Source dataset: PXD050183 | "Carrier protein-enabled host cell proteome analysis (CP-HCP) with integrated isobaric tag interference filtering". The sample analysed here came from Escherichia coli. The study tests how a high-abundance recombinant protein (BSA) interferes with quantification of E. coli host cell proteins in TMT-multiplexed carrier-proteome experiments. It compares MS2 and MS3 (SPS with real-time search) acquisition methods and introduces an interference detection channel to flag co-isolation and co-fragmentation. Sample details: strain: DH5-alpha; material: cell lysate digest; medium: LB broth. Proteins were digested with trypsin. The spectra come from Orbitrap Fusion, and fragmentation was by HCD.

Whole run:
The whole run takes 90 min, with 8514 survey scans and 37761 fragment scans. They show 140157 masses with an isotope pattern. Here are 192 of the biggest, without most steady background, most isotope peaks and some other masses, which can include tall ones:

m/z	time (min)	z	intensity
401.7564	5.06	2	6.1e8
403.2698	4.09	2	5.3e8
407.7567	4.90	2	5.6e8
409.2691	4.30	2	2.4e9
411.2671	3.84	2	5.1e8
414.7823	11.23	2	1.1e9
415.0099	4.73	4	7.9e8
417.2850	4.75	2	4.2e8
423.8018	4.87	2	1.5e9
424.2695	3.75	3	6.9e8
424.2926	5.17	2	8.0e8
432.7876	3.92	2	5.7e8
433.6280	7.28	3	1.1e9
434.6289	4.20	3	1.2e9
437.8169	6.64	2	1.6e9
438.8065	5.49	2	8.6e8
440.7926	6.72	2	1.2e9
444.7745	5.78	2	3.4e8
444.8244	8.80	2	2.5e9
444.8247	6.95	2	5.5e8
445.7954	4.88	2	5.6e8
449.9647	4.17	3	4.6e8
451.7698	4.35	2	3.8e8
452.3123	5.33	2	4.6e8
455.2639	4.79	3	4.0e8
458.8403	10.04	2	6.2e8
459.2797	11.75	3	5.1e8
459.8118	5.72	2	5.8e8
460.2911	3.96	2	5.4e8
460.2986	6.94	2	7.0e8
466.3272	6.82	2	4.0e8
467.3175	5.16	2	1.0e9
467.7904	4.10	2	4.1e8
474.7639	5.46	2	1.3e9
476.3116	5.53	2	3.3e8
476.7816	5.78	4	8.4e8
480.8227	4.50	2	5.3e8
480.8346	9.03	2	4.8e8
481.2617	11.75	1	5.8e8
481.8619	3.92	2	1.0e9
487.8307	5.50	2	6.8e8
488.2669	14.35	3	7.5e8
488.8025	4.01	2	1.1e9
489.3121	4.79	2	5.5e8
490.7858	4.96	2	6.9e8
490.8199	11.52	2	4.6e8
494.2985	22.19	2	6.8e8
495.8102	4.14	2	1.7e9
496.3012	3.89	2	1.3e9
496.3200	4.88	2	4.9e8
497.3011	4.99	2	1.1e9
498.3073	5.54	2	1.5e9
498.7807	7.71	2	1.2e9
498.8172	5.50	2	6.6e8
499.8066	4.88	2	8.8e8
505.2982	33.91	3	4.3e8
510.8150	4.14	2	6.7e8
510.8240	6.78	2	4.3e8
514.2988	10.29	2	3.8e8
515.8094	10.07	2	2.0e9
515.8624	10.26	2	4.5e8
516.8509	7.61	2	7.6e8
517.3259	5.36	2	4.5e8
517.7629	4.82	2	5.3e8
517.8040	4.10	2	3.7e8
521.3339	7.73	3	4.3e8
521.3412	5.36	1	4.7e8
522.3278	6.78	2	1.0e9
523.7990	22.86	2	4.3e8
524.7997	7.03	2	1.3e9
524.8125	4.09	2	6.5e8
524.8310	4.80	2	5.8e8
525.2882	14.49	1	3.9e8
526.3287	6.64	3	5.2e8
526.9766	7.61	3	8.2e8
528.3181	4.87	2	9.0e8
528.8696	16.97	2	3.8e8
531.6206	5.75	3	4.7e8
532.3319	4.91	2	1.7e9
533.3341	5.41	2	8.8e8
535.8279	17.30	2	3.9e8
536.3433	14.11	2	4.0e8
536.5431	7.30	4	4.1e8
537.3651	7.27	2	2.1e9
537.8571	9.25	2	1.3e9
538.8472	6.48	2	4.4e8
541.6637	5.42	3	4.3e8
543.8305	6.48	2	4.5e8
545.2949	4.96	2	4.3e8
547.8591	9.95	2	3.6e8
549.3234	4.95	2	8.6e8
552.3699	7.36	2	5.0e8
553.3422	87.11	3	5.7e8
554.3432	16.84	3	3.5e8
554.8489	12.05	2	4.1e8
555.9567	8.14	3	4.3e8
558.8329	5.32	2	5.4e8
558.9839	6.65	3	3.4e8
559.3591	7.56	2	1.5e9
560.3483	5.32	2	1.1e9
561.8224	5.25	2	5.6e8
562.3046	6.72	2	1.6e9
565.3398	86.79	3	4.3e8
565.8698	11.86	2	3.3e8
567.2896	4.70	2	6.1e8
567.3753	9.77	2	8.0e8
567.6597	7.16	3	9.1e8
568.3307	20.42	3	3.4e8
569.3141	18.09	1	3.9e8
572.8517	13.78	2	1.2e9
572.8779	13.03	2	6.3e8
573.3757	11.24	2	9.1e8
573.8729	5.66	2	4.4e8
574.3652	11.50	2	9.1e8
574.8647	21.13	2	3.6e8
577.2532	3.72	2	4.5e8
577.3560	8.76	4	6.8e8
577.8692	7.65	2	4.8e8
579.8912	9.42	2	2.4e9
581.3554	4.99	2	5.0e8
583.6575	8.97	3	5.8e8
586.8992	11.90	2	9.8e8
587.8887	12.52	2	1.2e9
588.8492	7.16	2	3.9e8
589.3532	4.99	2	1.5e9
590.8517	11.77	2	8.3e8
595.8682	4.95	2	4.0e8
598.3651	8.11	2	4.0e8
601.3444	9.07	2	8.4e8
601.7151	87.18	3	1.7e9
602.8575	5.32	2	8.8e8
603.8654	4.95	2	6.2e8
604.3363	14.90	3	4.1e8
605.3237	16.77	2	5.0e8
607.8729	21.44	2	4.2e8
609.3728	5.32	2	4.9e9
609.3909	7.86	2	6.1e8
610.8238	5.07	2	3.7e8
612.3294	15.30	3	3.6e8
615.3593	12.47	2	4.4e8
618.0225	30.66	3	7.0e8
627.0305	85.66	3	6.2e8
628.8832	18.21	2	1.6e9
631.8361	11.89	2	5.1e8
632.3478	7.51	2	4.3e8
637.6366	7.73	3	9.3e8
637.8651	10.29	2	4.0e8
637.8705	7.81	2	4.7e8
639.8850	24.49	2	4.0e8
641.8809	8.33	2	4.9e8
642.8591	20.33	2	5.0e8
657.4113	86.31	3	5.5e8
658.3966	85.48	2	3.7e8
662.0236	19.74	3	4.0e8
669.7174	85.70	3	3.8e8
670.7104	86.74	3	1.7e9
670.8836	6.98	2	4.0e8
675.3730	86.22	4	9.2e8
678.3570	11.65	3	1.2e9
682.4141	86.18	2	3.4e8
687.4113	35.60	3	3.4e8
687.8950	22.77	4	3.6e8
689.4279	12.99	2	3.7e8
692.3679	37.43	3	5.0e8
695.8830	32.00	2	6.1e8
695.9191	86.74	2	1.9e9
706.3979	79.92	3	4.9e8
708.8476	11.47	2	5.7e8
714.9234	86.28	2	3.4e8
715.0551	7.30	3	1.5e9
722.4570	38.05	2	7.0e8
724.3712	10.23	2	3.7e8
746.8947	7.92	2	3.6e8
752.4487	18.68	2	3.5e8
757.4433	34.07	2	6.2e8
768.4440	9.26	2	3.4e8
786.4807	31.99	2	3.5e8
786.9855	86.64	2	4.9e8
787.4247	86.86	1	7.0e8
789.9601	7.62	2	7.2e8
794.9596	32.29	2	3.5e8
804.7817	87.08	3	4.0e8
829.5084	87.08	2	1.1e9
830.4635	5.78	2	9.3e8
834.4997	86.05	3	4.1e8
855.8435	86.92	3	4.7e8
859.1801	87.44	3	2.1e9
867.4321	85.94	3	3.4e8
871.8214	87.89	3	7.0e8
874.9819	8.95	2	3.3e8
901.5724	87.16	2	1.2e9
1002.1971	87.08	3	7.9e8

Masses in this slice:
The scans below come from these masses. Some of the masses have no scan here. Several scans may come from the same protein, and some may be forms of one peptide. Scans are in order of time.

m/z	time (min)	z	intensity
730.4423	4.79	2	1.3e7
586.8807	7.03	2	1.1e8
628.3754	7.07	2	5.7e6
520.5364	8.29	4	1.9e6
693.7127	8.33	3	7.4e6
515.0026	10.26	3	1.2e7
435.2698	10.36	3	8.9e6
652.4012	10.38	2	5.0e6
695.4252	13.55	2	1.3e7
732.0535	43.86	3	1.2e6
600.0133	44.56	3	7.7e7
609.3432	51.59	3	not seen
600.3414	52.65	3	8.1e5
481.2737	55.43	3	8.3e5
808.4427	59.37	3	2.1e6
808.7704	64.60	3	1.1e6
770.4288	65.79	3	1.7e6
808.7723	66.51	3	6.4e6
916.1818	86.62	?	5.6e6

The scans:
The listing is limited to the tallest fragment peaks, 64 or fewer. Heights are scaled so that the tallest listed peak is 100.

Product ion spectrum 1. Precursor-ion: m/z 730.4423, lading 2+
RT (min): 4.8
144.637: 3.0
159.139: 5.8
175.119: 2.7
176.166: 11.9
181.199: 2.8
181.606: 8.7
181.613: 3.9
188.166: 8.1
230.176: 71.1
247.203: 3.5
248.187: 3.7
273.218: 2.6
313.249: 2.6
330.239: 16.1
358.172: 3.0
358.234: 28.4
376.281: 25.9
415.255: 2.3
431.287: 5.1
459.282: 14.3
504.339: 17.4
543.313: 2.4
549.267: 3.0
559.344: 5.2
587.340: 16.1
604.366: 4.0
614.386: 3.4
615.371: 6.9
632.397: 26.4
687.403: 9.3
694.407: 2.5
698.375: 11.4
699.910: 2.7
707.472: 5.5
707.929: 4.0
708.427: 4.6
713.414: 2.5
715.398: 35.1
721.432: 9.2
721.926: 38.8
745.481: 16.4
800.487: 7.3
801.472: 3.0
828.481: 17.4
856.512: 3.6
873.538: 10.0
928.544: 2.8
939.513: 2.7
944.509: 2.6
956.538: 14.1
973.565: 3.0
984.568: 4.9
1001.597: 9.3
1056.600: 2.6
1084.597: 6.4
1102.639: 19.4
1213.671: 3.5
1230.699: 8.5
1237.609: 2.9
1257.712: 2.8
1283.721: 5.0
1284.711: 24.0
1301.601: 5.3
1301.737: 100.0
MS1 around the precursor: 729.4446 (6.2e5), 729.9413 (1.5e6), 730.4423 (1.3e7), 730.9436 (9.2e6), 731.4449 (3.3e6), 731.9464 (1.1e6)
Match: [TMT6plex]-QTQQIQQK[TMT6plex]
Estimated confidence: 99%
Alternative assignments: none in contention
From: Uncharacterized protein YhhA (yhhA, P0ADX7)
Peak labels:
376.281 → y1
504.339 → y2
632.397 → y3
745.481 → y4
873.538 → y5
1001.597 → y6
1102.639 → y7
358.234 → b1
459.282 → b2
587.340 → b3
715.398 → b4
828.481 → b5
956.538 → b6
1084.597 → b7
614.386 → y3-H2O
615.371 → y3-NH3
856.512 → y5-NH3
984.568 → y6-NH3
543.313 → y7-NH3²⁺
698.375 → b4-NH3
939.513 → b6-NH3
330.239 → a1
431.287 → a2
559.344 → a3
687.403 → a4
800.487 → a5
928.544 → a6
1056.600 → a7
721.432 → precursor-H2O²⁺
721.926 → precursor-NH3²⁺
358.172 → TQQ internal

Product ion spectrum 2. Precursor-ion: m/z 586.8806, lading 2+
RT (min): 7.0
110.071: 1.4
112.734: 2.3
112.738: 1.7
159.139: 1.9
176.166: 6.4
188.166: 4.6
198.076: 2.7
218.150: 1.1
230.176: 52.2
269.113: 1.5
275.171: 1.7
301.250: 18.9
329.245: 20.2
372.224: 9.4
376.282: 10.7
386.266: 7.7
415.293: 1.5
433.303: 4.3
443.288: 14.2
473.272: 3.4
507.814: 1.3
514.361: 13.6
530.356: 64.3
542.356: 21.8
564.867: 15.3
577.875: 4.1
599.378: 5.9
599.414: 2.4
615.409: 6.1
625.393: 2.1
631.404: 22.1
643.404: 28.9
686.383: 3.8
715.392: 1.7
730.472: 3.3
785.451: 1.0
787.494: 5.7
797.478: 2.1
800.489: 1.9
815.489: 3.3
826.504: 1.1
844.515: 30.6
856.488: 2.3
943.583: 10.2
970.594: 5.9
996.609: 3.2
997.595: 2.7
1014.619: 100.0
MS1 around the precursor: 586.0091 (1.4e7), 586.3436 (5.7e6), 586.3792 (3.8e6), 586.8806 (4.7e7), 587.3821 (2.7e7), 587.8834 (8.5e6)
Match: [TMT6plex]-VGGVTPGK[TMT6plex]
Estimated confidence: 99%
Alternative assignments: none in contention
From: Succinate--CoA ligase [ADP-forming] subunit alpha (sucD, P0AGF1)
Peak labels:
376.282 → y1
433.303 → y2
530.356 → y3
631.404 → y4
730.472 → y5
787.494 → y6
844.515 → y7
329.245 → b1
386.266 → b2
443.288 → b3
542.356 → b4
643.404 → b5
797.478 → b7
826.504 → y7-H2O
625.393 → b5-H2O
301.250 → a1
415.293 → a3
514.361 → a4
615.409 → a5
577.875 → precursor-H2O²⁺

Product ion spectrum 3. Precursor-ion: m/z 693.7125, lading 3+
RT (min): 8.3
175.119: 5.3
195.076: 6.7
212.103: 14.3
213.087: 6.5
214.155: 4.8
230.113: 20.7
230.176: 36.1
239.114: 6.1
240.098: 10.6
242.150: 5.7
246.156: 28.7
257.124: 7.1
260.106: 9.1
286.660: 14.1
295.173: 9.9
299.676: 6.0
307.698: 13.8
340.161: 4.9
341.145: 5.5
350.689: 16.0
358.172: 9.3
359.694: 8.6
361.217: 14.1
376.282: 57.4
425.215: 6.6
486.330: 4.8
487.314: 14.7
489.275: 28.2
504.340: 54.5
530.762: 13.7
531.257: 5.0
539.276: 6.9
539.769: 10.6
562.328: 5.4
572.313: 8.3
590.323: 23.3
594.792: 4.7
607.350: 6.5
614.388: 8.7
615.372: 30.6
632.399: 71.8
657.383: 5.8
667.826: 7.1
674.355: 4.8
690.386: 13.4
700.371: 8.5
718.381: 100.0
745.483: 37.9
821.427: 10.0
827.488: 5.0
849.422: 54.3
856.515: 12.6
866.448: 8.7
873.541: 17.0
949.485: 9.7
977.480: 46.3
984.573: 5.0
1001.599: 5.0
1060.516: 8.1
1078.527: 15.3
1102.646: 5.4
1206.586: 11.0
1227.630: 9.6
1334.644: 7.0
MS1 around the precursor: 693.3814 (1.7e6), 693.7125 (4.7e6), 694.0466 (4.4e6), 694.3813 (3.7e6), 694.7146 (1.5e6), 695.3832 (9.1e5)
Against scan 1, this peptide measures about 619.25 Da heavier. Recurring here: scan 1's y1, y2, y3, y4, y5, y6 and y7. Moved by the same mass: that scan's b1 to 977.480 (b6 here), b2 to 1078.527 (b7 here), b3 to 1206.586 (b8 here), b4 to 1334.644 (b9 here).
Match: [TMT6plex]-MQTQMQTQQIQQK[TMT6plex]
Estimated confidence: 99%
Alternative assignments: none in contention
From: Uncharacterized protein YhhA (yhhA, P0ADX7)
Peak labels:
376.282 → y1
504.340 → y2
632.399 → y3
745.483 → y4
873.541 → y5
1001.599 → y6
1102.646 → y7
361.217 → b1
489.275 → b2
590.323 → b3
718.381 → b4
849.422 → b5
977.480 → b6
1078.527 → b7
1206.586 → b8
1334.644 → b9
486.330 → y2-H2O
487.314 → y2-NH3
614.388 → y3-H2O
615.372 → y3-NH3
856.515 → y5-NH3
984.573 → y6-NH3
607.350 → y8-NH3²⁺
572.313 → b3-H2O
700.371 → b4-H2O
1060.516 → b7-H2O
562.328 → a3
690.386 → a4
821.427 → a5
949.485 → a6
212.103 → QT-H2O internal
214.155 → QI-CO internal
230.113 → QT internal
242.150 → QI internal
257.124 → QQ internal
260.106 → QM internal
340.161 → QTQ-H2O internal
358.172 → QTQ internal

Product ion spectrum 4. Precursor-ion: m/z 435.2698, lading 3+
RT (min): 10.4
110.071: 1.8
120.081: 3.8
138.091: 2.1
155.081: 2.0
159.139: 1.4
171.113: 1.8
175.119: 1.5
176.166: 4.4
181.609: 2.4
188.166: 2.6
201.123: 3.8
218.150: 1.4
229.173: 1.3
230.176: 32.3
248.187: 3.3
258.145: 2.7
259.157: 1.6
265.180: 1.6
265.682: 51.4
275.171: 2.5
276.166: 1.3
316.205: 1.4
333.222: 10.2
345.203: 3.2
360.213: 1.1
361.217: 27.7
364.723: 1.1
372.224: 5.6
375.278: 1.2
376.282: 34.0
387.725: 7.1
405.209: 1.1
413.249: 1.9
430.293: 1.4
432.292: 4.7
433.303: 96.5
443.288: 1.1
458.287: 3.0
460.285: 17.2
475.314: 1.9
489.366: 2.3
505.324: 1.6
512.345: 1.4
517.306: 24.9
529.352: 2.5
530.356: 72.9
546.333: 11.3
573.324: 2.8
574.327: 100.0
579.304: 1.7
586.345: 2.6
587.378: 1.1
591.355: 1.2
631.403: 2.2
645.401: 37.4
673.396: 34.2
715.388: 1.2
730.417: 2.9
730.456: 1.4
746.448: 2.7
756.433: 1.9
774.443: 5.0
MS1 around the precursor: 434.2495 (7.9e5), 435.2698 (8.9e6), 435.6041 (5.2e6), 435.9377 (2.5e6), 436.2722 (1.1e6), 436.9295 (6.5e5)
Relative to scan 2, the neutral mass is about 131.04 Da heavier. Shared peaks include that scan's y1, y2, y3 and y4. Moved by the same mass: scan 2's b1 to 460.285 (b2 here), b2 to 517.306 (b3 here), b3 to 574.327 (b4 here), b4 to 673.396 (b5 here), b5 to 774.443 (b6 here).
Match: [TMT6plex]-MVGGVTPGK[TMT6plex]
Estimated confidence: 99%
Alternative assignments: none in contention
From: Succinate--CoA ligase [ADP-forming] subunit alpha (sucD, P0AGF1)
Peak labels:
376.282 → y1
433.303 → y2
530.356 → y3
265.682 → y3²⁺
631.403 → y4
316.205 → y4²⁺
361.217 → b1
460.285 → b2
517.306 → b3
574.327 → b4
673.396 → b5
774.443 → b6
512.345 → y3-H2O
756.433 → b6-H2O
333.222 → a1
432.292 → a2
546.333 → a4
645.401 → a5
746.448 → a6
155.081 → PG internal

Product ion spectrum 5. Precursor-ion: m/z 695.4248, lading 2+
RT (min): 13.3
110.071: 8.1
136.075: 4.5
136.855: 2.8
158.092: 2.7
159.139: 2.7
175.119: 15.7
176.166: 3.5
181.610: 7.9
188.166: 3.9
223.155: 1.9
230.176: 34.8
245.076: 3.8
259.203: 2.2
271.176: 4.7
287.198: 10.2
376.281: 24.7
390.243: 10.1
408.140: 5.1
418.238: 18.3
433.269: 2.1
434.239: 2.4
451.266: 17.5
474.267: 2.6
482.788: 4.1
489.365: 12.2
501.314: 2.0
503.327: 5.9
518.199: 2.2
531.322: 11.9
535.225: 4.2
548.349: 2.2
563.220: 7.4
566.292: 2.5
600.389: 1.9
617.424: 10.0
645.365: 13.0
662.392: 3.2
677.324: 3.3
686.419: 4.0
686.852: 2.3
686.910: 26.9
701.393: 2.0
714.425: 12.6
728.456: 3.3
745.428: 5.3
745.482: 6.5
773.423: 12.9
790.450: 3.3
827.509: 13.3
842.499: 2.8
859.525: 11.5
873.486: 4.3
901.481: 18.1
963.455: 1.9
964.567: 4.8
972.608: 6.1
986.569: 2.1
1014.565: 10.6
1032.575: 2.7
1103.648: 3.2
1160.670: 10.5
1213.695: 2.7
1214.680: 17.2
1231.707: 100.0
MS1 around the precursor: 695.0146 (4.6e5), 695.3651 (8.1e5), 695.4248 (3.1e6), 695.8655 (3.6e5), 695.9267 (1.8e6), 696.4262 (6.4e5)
Match: [TMT6plex]-GMLNQQLK[TMT6plex]
Estimated confidence: 99%
Alternative assignments: none in contention
From: Uncharacterized protein YhhA (yhhA, P0ADX7)
Peak labels:
376.281 → y1
489.365 → y2
617.424 → y3
745.482 → y4
859.525 → y5
972.608 → y6
1103.648 → y7
287.198 → b1
418.238 → b2
531.322 → b3
645.365 → b4
773.423 → b5
901.481 → b6
1014.565 → b7
600.389 → y3-NH3
728.456 → y4-NH3
842.499 → y5-NH3
259.203 → a1
390.243 → a2
503.327 → a3
745.428 → a5
873.486 → a6
986.569 → a7
686.419 → precursor-H2O²⁺
686.910 → precursor-NH3²⁺

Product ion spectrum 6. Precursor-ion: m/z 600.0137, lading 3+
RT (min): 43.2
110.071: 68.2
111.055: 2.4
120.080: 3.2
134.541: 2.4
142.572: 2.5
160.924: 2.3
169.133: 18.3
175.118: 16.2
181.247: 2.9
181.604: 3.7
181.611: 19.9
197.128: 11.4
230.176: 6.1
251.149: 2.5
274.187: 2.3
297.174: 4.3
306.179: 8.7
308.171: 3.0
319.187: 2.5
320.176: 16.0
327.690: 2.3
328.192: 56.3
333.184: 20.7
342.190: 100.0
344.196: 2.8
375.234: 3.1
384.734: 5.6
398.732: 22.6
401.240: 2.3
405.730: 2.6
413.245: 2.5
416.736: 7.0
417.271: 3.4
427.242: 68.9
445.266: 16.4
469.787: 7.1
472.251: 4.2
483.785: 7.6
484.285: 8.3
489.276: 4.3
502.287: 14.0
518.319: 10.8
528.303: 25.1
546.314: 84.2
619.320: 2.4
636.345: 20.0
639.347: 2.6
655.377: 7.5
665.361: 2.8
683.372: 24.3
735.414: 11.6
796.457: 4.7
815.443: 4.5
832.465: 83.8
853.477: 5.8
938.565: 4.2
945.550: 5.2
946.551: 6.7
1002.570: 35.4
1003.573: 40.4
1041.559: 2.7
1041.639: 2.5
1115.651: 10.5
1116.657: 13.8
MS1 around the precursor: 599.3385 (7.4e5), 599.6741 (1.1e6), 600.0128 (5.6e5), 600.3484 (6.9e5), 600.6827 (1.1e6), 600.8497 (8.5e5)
Match: [TMT6plex]-GGTTHLGLPVFNTVR
Estimated confidence: 99%
Alternative assignments: none in contention
From: Succinate--CoA ligase [ADP-forming] subunit alpha (sucD, P0AGF1)
Peak labels:
175.118 → y1
274.187 → y2
375.234 → y3
489.276 → y4
636.345 → y5
735.414 → y6
832.465 → y7
416.736 → y7²⁺
945.550 → y8
1002.570 → y9
1115.651 → y10
445.266 → b3
546.314 → b4
683.372 → b5
342.190 → b5²⁺
796.457 → b6
398.732 → b6²⁺
853.477 → b7
427.242 → b7²⁺
483.785 → b8²⁺
655.377 → b11²⁺
472.251 → y4-NH3
619.320 → y5-NH3
815.443 → y7-NH3
528.303 → b4-H2O
665.361 → b5-H2O
333.184 → b5-H2O²⁺
417.271 → a3
169.133 → PV-CO internal
197.128 → PV internal
251.149 → HL internal
308.171 → HLG internal
344.196 → PVF internal
110.071 → imm(H)
120.080 → imm(F)
484.285 → b8²⁺ iso1
1003.573 → y9 iso1
1116.657 → y10 iso1

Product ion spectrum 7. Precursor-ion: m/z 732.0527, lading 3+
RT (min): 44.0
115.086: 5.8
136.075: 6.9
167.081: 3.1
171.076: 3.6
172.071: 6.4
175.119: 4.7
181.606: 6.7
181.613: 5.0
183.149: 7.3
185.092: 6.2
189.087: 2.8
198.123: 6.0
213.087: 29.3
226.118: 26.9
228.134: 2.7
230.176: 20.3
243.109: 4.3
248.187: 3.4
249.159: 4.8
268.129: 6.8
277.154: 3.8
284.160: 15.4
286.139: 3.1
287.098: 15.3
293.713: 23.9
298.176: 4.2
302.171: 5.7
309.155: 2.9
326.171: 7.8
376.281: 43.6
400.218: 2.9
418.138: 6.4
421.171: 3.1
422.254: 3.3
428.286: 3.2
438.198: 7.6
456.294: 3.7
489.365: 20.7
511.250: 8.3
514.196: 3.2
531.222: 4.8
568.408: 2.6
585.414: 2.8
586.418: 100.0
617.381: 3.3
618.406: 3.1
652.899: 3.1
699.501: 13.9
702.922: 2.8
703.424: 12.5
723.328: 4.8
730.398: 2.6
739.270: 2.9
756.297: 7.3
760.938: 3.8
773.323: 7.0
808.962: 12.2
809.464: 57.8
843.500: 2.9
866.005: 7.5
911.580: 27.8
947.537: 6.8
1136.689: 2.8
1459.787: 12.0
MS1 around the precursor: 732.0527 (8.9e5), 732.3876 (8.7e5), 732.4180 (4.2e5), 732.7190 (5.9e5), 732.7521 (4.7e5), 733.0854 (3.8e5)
Match: NGDMLNQPSTPQPDIPLK[TMT6plex]
Estimated confidence: 99%
Alternative assignments: none in contention
From: Uncharacterized protein YhhA (yhhA, P0ADX7)
Peak labels:
376.281 → y1
489.365 → y2
586.418 → y3
293.713 → y3²⁺
699.501 → y4
911.580 → y6
456.294 → y6²⁺
1136.689 → y8
172.071 → b2
287.098 → b3
418.138 → b4
531.222 → b5
773.323 → b7
568.408 → y3-H2O
514.196 → b5-NH3
756.297 → b7-NH3
167.081 → PS-H2O internal
171.076 → ST-H2O internal
185.092 → PS internal
189.087 → ST internal
198.123 → QP-CO internal
213.087 → PD internal
226.118 → QP internal
228.134 → LN internal
243.109 → NQ internal
268.129 → PST-H2O internal
286.139 → PST internal
326.171 → PDI internal
438.198 → PQPD internal
511.250 → PSTPQ internal

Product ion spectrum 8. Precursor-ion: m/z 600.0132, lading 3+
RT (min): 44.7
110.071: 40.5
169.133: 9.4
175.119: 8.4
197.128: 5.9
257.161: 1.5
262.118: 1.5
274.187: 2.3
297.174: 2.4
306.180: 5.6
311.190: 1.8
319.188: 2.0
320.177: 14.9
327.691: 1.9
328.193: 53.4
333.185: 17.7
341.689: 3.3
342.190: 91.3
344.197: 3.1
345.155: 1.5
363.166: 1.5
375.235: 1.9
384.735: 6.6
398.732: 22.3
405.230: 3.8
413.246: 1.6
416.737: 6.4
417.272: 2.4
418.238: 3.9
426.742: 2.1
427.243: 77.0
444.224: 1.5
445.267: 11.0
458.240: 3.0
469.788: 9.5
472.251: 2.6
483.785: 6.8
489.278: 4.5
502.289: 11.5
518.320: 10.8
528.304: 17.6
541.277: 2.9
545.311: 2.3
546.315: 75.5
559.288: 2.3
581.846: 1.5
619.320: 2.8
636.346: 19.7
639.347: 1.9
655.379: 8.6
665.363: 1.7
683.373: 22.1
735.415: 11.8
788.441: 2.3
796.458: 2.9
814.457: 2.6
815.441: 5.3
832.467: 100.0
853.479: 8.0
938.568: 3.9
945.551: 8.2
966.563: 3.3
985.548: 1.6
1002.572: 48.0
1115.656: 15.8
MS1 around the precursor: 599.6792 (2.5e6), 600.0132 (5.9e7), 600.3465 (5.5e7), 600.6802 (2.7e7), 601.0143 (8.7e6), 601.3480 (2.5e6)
Same precursor as scan 6, but 2 min later. Recurring here: that scan's y4, y5, y6, y7, y7²⁺, y8, y9 and y10.
Match: [TMT6plex]-GGTTHLGLPVFNTVR
Estimated confidence: 99%
Alternative assignments: none in contention
From: Succinate--CoA ligase [ADP-forming] subunit alpha (sucD, P0AGF1)
Peak labels:
175.119 → y1
274.187 → y2
375.235 → y3
489.278 → y4
636.346 → y5
735.415 → y6
832.467 → y7
416.737 → y7²⁺
945.551 → y8
1002.572 → y9
1115.656 → y10
445.267 → b3
546.315 → b4
683.373 → b5
342.190 → b5²⁺
796.458 → b6
398.732 → b6²⁺
853.479 → b7
427.243 → b7²⁺
966.563 → b8
483.785 → b8²⁺
581.846 → b10²⁺
655.379 → b11²⁺
257.161 → y2-NH3
472.251 → y4-NH3
619.320 → y5-NH3
814.457 → y7-H2O
815.441 → y7-NH3
985.548 → y9-NH3
528.304 → b4-H2O
665.363 → b5-H2O
333.185 → b5-H2O²⁺
418.238 → b7-H2O²⁺
417.272 → a3
938.568 → a8
169.133 → PV-CO internal
197.128 → PV internal
262.118 → FN internal
344.197 → PVF internal
345.155 → FNT-H2O internal
363.166 → FNT internal
458.240 → PVFN internal
559.288 → PVFNT internal
110.071 → imm(H)

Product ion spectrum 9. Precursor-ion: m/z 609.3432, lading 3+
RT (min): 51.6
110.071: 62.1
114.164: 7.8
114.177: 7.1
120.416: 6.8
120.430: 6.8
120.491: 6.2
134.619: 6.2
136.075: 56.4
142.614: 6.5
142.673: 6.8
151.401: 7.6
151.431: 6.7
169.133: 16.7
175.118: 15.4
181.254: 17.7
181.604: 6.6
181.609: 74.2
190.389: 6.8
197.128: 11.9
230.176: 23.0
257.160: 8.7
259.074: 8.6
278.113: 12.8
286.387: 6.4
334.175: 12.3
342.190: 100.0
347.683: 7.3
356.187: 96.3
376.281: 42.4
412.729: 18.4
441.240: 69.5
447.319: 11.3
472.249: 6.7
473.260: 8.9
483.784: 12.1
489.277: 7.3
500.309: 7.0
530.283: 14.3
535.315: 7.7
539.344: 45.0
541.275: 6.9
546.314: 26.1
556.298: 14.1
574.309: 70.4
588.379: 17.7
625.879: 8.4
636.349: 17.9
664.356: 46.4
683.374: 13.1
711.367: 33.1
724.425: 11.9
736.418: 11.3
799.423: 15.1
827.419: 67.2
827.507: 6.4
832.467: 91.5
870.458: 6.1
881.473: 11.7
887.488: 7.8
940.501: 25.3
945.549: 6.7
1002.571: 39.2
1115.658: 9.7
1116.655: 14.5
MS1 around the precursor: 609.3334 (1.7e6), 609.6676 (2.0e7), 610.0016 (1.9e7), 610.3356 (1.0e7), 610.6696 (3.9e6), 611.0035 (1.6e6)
Relative to scan 6, the neutral mass is about 27.99 Da heavier. The peaks in common include scan 6's y1, y4, y5, y7, y8, y9 and y10. Moved by the same mass, divided by the ion's charge: scan 6's b3 to 473.260, b4 to 574.309, b5 to 711.367, b5²⁺ to 356.187, b6²⁺ to 412.729.
Match: [TMT6plex]-GGT[Formyl]THLGLPVFNTVR
Estimated confidence: 80%
Alternative assignments: [TMT6plex]-GGTT[Formyl]HLGLPVFNTVR (5%)
From: Succinate--CoA ligase [ADP-forming] subunit alpha (sucD, P0AGF1)
Peak labels (top candidate):
175.118 → y1
489.277 → y4
636.349 → y5
832.467 → y7
945.549 → y8
1002.571 → y9
1115.658 → y10
473.260 → b3
574.309 → b4
711.367 → b5
356.187 → b5²⁺
412.729 → b6²⁺
881.473 → b7
441.240 → b7²⁺
546.314 → b9²⁺
257.160 → y2-NH3
472.249 → y4-NH3
556.298 → b4-H2O
683.374 → a5
169.133 → PV-CO internal
197.128 → PV internal
110.071 → imm(H)

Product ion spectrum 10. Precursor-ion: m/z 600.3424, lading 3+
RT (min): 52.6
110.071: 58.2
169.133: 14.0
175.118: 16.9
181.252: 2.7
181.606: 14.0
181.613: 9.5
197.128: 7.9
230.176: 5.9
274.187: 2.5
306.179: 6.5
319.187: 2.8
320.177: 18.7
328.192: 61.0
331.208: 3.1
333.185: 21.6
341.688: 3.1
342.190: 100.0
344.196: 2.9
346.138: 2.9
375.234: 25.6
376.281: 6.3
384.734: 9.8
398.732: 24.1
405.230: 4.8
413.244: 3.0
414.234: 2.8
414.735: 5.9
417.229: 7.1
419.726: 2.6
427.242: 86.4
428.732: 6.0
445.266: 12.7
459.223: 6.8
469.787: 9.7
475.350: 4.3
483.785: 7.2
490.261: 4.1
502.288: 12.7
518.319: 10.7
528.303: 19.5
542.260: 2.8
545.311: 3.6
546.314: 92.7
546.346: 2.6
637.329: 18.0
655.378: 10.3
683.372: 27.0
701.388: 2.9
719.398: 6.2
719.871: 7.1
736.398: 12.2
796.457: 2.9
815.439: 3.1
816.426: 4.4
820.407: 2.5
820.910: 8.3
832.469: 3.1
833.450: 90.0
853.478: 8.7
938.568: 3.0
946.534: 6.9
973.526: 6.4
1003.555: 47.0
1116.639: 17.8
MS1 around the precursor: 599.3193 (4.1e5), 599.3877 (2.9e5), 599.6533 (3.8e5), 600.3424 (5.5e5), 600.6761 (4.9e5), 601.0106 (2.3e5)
Relative to scan 6, this peptide measures about 0.99 Da heavier. Shared peaks include scan 6's b6²⁺, b7, b7²⁺, b8²⁺, b11²⁺, y1, y2 and y3. Moved by the same mass, divided by the ion's charge: that scan's y4 to 490.261, y5 to 637.329, y6 to 736.398, y7 to 833.450, y7²⁺ to 417.229.
Match: [TMT6plex]-GGTTHLGLPVFN[Deamidated]TVR
Estimated confidence: 99%
Alternative assignments: none in contention
From: Succinate--CoA ligase [ADP-forming] subunit alpha (sucD, P0AGF1)
Peak labels:
175.118 → y1
274.187 → y2
375.234 → y3
490.261 → y4
637.329 → y5
736.398 → y6
833.450 → y7
417.229 → y7²⁺
946.534 → y8
1003.555 → y9
502.288 → y9²⁺
1116.639 → y10
445.266 → b3
546.314 → b4
683.372 → b5
342.190 → b5²⁺
796.457 → b6
398.732 → b6²⁺
853.478 → b7
427.242 → b7²⁺
483.785 → b8²⁺
655.378 → b11²⁺
815.439 → y7-H2O
816.426 → y7-NH3
719.398 → y13-H2O²⁺
528.303 → b4-H2O
333.185 → b5-H2O²⁺
169.133 → PV-CO internal
197.128 → PV internal
344.196 → PVF internal
459.223 → PVFN[Deamidated] internal
110.071 → imm(H)

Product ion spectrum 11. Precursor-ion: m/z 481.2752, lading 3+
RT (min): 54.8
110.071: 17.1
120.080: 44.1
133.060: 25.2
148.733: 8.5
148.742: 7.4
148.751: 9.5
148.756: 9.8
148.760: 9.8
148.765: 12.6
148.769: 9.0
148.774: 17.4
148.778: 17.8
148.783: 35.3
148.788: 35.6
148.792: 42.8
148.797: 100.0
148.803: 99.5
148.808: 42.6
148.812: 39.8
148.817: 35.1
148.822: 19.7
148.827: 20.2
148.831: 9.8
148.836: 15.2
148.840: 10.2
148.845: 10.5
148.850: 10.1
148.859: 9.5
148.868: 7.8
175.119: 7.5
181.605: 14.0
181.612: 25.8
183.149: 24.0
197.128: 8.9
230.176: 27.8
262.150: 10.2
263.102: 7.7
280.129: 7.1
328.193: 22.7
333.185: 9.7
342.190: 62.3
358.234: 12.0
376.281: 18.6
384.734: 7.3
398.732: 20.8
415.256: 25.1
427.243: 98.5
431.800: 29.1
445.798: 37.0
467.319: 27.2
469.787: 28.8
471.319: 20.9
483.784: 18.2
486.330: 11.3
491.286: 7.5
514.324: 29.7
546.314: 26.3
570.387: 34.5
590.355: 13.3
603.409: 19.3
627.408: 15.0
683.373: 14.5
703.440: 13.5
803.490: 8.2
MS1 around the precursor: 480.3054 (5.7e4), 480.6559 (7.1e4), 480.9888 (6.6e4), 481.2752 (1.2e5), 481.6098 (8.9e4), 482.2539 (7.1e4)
Compared with scan 8, the neutral mass is about 356.21 Da lighter. The peaks in common include that scan's b4, b5, b5²⁺, b6²⁺, b7²⁺ and b8²⁺. Moved by the same mass: scan 8's y4 to 133.060 (y1 here), y5 to 280.129 (y2 here).
Match: [TMT6plex]-GGTTHLGLPVFN
Estimated confidence: 99%
Alternative assignments: none in contention
From: Succinate--CoA ligase [ADP-forming] subunit alpha (sucD, P0AGF1)
Peak labels:
133.060 → y1
280.129 → y2
546.314 → b4
683.373 → b5
342.190 → b5²⁺
398.732 → b6²⁺
427.243 → b7²⁺
483.784 → b8²⁺
263.102 → y2-NH3
333.185 → b5-H2O²⁺
110.071 → imm(H)
120.080 → imm(F)

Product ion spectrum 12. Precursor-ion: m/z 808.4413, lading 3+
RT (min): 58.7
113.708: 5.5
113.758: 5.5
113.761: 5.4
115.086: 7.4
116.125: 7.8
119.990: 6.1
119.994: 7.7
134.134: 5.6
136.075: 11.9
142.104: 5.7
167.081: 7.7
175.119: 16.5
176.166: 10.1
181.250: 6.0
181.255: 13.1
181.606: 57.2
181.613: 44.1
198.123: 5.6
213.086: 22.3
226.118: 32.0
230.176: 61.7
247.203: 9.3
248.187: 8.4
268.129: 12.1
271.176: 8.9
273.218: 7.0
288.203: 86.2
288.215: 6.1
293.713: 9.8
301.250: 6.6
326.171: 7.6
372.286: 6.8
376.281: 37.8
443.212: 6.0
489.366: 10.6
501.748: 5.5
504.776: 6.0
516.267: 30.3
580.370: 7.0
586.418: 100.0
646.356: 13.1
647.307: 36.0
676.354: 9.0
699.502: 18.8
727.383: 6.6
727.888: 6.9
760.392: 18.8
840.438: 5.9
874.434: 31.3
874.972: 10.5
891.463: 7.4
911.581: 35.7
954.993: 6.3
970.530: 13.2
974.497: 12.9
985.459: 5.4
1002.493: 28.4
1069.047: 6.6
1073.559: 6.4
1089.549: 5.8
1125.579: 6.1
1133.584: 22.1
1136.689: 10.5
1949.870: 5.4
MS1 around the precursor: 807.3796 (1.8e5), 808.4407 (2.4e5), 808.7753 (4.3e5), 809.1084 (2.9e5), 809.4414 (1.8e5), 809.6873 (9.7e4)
Compared with scan 7, this peptide measures about 229.17 Da heavier. Recurring here: scan 7's y1, y2, y3, y3²⁺, y4, y6 and y8. Shifted by that mass: scan 7's b3 to 516.267, b4 to 647.307, b5 to 760.392, b7 to 1002.493.
Match: [TMT6plex]-NGDMLNQPSTPQPDIPLK[TMT6plex]
Estimated confidence: 99%
Alternative assignments: none in contention
From: Uncharacterized protein YhhA (yhhA, P0ADX7)
Peak labels:
376.281 → y1
489.366 → y2
586.418 → y3
293.713 → y3²⁺
699.502 → y4
911.581 → y6
1136.689 → y8
516.267 → b3
647.307 → b4
760.392 → b5
874.434 → b6
1002.493 → b7
985.459 → b7-NH3
974.497 → a7

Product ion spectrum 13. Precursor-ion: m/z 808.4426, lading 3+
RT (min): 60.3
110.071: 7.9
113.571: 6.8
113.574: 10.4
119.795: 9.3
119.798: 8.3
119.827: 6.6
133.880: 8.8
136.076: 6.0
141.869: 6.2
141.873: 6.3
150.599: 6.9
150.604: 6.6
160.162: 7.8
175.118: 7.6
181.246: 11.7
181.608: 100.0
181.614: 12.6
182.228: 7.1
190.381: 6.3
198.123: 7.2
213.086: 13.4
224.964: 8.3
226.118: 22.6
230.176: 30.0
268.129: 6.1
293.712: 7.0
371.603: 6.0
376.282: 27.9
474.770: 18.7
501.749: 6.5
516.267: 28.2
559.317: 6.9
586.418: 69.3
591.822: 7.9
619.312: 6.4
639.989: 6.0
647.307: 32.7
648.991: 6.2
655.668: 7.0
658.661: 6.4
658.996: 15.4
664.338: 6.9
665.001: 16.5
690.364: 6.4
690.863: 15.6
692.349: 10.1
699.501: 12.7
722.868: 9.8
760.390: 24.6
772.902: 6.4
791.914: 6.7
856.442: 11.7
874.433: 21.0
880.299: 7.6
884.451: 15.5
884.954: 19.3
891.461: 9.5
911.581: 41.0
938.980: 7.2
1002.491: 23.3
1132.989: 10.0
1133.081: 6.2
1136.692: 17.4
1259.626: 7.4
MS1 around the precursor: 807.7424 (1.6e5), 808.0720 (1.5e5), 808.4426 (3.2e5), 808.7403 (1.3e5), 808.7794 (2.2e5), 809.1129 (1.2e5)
The same precursor as scan 12, but 2 min later. The peaks in common include that scan's b6, b7, y1, y3, y3²⁺, y4, y6 and y8.
Match: [TMT6plex]-NGDMLNQPSTPQPDIPLK[TMT6plex]
Estimated confidence: 99%
Alternative assignments: none in contention
From: Uncharacterized protein YhhA (yhhA, P0ADX7)
Peak labels:
376.282 → y1
586.418 → y3
293.712 → y3²⁺
699.501 → y4
911.581 → y6
1136.692 → y8
516.267 → b3
647.307 → b4
760.390 → b5
874.433 → b6
1002.491 → b7
619.312 → a4

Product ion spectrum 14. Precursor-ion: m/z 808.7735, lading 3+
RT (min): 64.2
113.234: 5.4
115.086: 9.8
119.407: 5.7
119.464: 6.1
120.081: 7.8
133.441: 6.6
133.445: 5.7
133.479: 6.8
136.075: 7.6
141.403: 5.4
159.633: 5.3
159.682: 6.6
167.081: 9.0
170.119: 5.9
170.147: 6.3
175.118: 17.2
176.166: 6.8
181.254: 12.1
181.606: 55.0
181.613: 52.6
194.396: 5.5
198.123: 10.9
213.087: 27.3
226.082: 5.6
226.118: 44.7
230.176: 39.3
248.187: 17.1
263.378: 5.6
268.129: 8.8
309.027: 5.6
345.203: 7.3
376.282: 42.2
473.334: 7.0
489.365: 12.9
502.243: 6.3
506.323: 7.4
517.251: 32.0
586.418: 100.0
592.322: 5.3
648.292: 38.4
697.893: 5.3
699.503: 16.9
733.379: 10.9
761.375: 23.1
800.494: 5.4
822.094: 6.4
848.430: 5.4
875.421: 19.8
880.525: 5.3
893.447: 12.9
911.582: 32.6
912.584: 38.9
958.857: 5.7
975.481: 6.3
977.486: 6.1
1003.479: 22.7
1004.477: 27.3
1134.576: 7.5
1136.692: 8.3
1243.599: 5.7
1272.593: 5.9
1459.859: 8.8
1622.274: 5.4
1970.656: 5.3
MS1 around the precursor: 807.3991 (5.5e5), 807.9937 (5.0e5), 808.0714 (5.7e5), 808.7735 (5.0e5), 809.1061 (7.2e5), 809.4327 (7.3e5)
Relative to scan 13, the neutral mass is about 0.99 Da heavier. Shared peaks include scan 13's y1, y3, y4, y6 and y8. Moved by the same mass: that scan's b3 to 517.251, b4 to 648.292, b5 to 761.375, b6 to 875.421, b7 to 1003.479.
Match: [TMT6plex]-N[Deamidated]GDMLNQPSTPQPDIPLK[TMT6plex]
Estimated confidence: 98%
Alternative assignments: none in contention
From: Uncharacterized protein YhhA (yhhA, P0ADX7)
Peak labels:
376.282 → y1
489.365 → y2
586.418 → y3
699.503 → y4
911.582 → y6
1136.692 → y8
345.203 → b1
517.251 → b3
648.292 → b4
761.375 → b5
875.421 → b6
1003.479 → b7
733.379 → a5
975.481 → a7
1004.477 → b7 iso1

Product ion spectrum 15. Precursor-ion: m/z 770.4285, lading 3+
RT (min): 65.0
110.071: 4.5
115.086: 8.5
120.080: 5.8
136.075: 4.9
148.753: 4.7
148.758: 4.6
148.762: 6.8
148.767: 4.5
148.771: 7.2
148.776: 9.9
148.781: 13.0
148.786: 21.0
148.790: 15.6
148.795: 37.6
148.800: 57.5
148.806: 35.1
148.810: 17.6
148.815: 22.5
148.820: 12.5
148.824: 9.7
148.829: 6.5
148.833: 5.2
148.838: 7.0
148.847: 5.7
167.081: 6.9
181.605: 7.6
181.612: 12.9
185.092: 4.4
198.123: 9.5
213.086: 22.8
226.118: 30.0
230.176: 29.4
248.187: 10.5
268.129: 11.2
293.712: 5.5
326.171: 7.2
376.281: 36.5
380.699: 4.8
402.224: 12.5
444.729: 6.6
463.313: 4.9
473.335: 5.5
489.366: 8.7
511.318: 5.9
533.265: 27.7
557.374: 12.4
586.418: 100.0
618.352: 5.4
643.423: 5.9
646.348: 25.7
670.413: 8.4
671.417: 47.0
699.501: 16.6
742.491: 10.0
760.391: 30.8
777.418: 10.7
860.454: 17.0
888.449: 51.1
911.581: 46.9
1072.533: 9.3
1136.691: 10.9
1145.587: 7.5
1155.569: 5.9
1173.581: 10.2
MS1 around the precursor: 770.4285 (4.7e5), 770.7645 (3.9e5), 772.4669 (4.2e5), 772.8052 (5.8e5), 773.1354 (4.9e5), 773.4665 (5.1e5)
Against scan 12, the neutral mass is about 114.04 Da lighter. The peaks in common include that scan's y1, y2, y3, y3²⁺, y4, y6 and y8. Shifted by that mass: scan 12's b3 to 402.224 (b2 here), b4 to 533.265 (b3 here), b5 to 646.348 (b4 here), b6 to 760.391 (b5 here), b7 to 888.449 (b6 here).
Match: [TMT6plex]-GDMLNQPSTPQPDIPLK[TMT6plex]
Estimated confidence: 99%
Alternative assignments: none in contention
From: Uncharacterized protein YhhA (yhhA, P0ADX7)
Peak labels:
376.281 → y1
489.366 → y2
586.418 → y3
293.712 → y3²⁺
699.501 → y4
911.581 → y6
1136.691 → y8
402.224 → b2
533.265 → b3
646.348 → b4
760.391 → b5
888.449 → b6
1072.533 → b8
1173.581 → b9
511.318 → y7-H2O²⁺
1155.569 → b9-H2O
618.352 → a4
860.454 → a6
1145.587 → a9
326.171 → PDI internal

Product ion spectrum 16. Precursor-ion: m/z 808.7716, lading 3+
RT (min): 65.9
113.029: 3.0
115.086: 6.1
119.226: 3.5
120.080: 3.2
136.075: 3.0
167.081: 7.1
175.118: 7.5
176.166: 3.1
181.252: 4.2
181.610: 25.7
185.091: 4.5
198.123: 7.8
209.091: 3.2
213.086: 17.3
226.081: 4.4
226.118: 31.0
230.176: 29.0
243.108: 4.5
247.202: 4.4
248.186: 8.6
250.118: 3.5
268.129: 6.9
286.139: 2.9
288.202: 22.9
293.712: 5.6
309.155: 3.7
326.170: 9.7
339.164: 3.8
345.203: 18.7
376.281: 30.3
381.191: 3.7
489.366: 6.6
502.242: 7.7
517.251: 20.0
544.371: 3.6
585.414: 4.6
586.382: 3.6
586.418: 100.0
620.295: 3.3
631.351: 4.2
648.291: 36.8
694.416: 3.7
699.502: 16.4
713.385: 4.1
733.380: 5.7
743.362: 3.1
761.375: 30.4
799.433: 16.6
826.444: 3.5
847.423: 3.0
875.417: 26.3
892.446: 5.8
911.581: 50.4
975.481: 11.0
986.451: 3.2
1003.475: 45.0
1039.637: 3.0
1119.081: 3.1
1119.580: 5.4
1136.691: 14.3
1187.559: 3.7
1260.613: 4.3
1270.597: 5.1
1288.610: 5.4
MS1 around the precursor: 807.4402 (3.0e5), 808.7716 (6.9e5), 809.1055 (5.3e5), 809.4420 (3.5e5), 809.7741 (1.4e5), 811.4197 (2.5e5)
The same precursor as scan 14, but 2 min later. The peaks in common include scan 14's b6, b7, y1, y2, y3, y4, y6 and y8.
Match: [TMT6plex]-N[Deamidated]GDMLNQPSTPQPDIPLK[TMT6plex]
Estimated confidence: 99%
Alternative assignments: none in contention
From: Uncharacterized protein YhhA (yhhA, P0ADX7)
Peak labels:
376.281 → y1
489.366 → y2
586.418 → y3
293.712 → y3²⁺
699.502 → y4
911.581 → y6
1039.637 → y7
1136.691 → y8
345.203 → b1
517.251 → b3
648.291 → b4
761.375 → b5
875.417 → b6
1003.475 → b7
1187.559 → b9
1288.610 → b10
743.362 → b5-H2O
986.451 → b7-NH3
1270.597 → b10-H2O
620.295 → a4
733.380 → a5
847.423 → a6
975.481 → a7
1260.613 → a10
167.081 → PS-H2O internal
185.091 → PS internal
198.123 → QP-CO internal
213.086 → PD internal
226.118 → QP internal
243.108 → NQ internal
268.129 → PST-H2O internal
286.139 → PST internal
326.170 → PDI internal

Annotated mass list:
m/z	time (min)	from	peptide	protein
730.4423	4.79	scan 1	[TMT6plex]-QTQQIQQK[TMT6plex]	yhhA
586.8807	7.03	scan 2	[TMT6plex]-VGGVTPGK[TMT6plex]	sucD
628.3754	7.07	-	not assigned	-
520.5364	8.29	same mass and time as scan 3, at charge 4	[TMT6plex]-MQTQMQTQQIQQK[TMT6plex]	yhhA
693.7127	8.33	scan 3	[TMT6plex]-MQTQMQTQQIQQK[TMT6plex]	yhhA
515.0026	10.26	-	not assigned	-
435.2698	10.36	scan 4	[TMT6plex]-MVGGVTPGK[TMT6plex]	sucD
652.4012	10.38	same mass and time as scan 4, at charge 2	[TMT6plex]-MVGGVTPGK[TMT6plex]	sucD
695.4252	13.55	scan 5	[TMT6plex]-GMLNQQLK[TMT6plex]	yhhA
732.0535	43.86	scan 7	NGDMLNQPSTPQPDIPLK[TMT6plex]	yhhA
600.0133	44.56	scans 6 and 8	[TMT6plex]-GGTTHLGLPVFNTVR	sucD
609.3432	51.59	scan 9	[TMT6plex]-GGT[Formyl]THLGLPVFNTVR (site uncertain)	sucD
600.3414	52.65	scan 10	[TMT6plex]-GGTTHLGLPVFN[Deamidated]TVR	sucD
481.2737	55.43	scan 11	[TMT6plex]-GGTTHLGLPVFN	sucD
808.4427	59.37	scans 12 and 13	[TMT6plex]-NGDMLNQPSTPQPDIPLK[TMT6plex]	yhhA
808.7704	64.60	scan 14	[TMT6plex]-N[Deamidated]GDMLNQPSTPQPDIPLK[TMT6plex]	yhhA
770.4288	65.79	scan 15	[TMT6plex]-GDMLNQPSTPQPDIPLK[TMT6plex]	yhhA
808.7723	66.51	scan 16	[TMT6plex]-N[Deamidated]GDMLNQPSTPQPDIPLK[TMT6plex]	yhhA
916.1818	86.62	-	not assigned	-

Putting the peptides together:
- Scans 1, 3, 5, 7, 12, 13, 14, 15 and 16: 5 peptides of Uncharacterized protein YhhA (yhhA, P0ADX7). These scans cover residues 39-59 and 125-142 of its 146 residues.
- Scans 2, 4, 6, 8, 9, 10 and 11: 4 peptides of Succinate--CoA ligase [ADP-forming] subunit alpha (sucD, P0AGF1). These scans cover residues 35-58 of its 289 residues.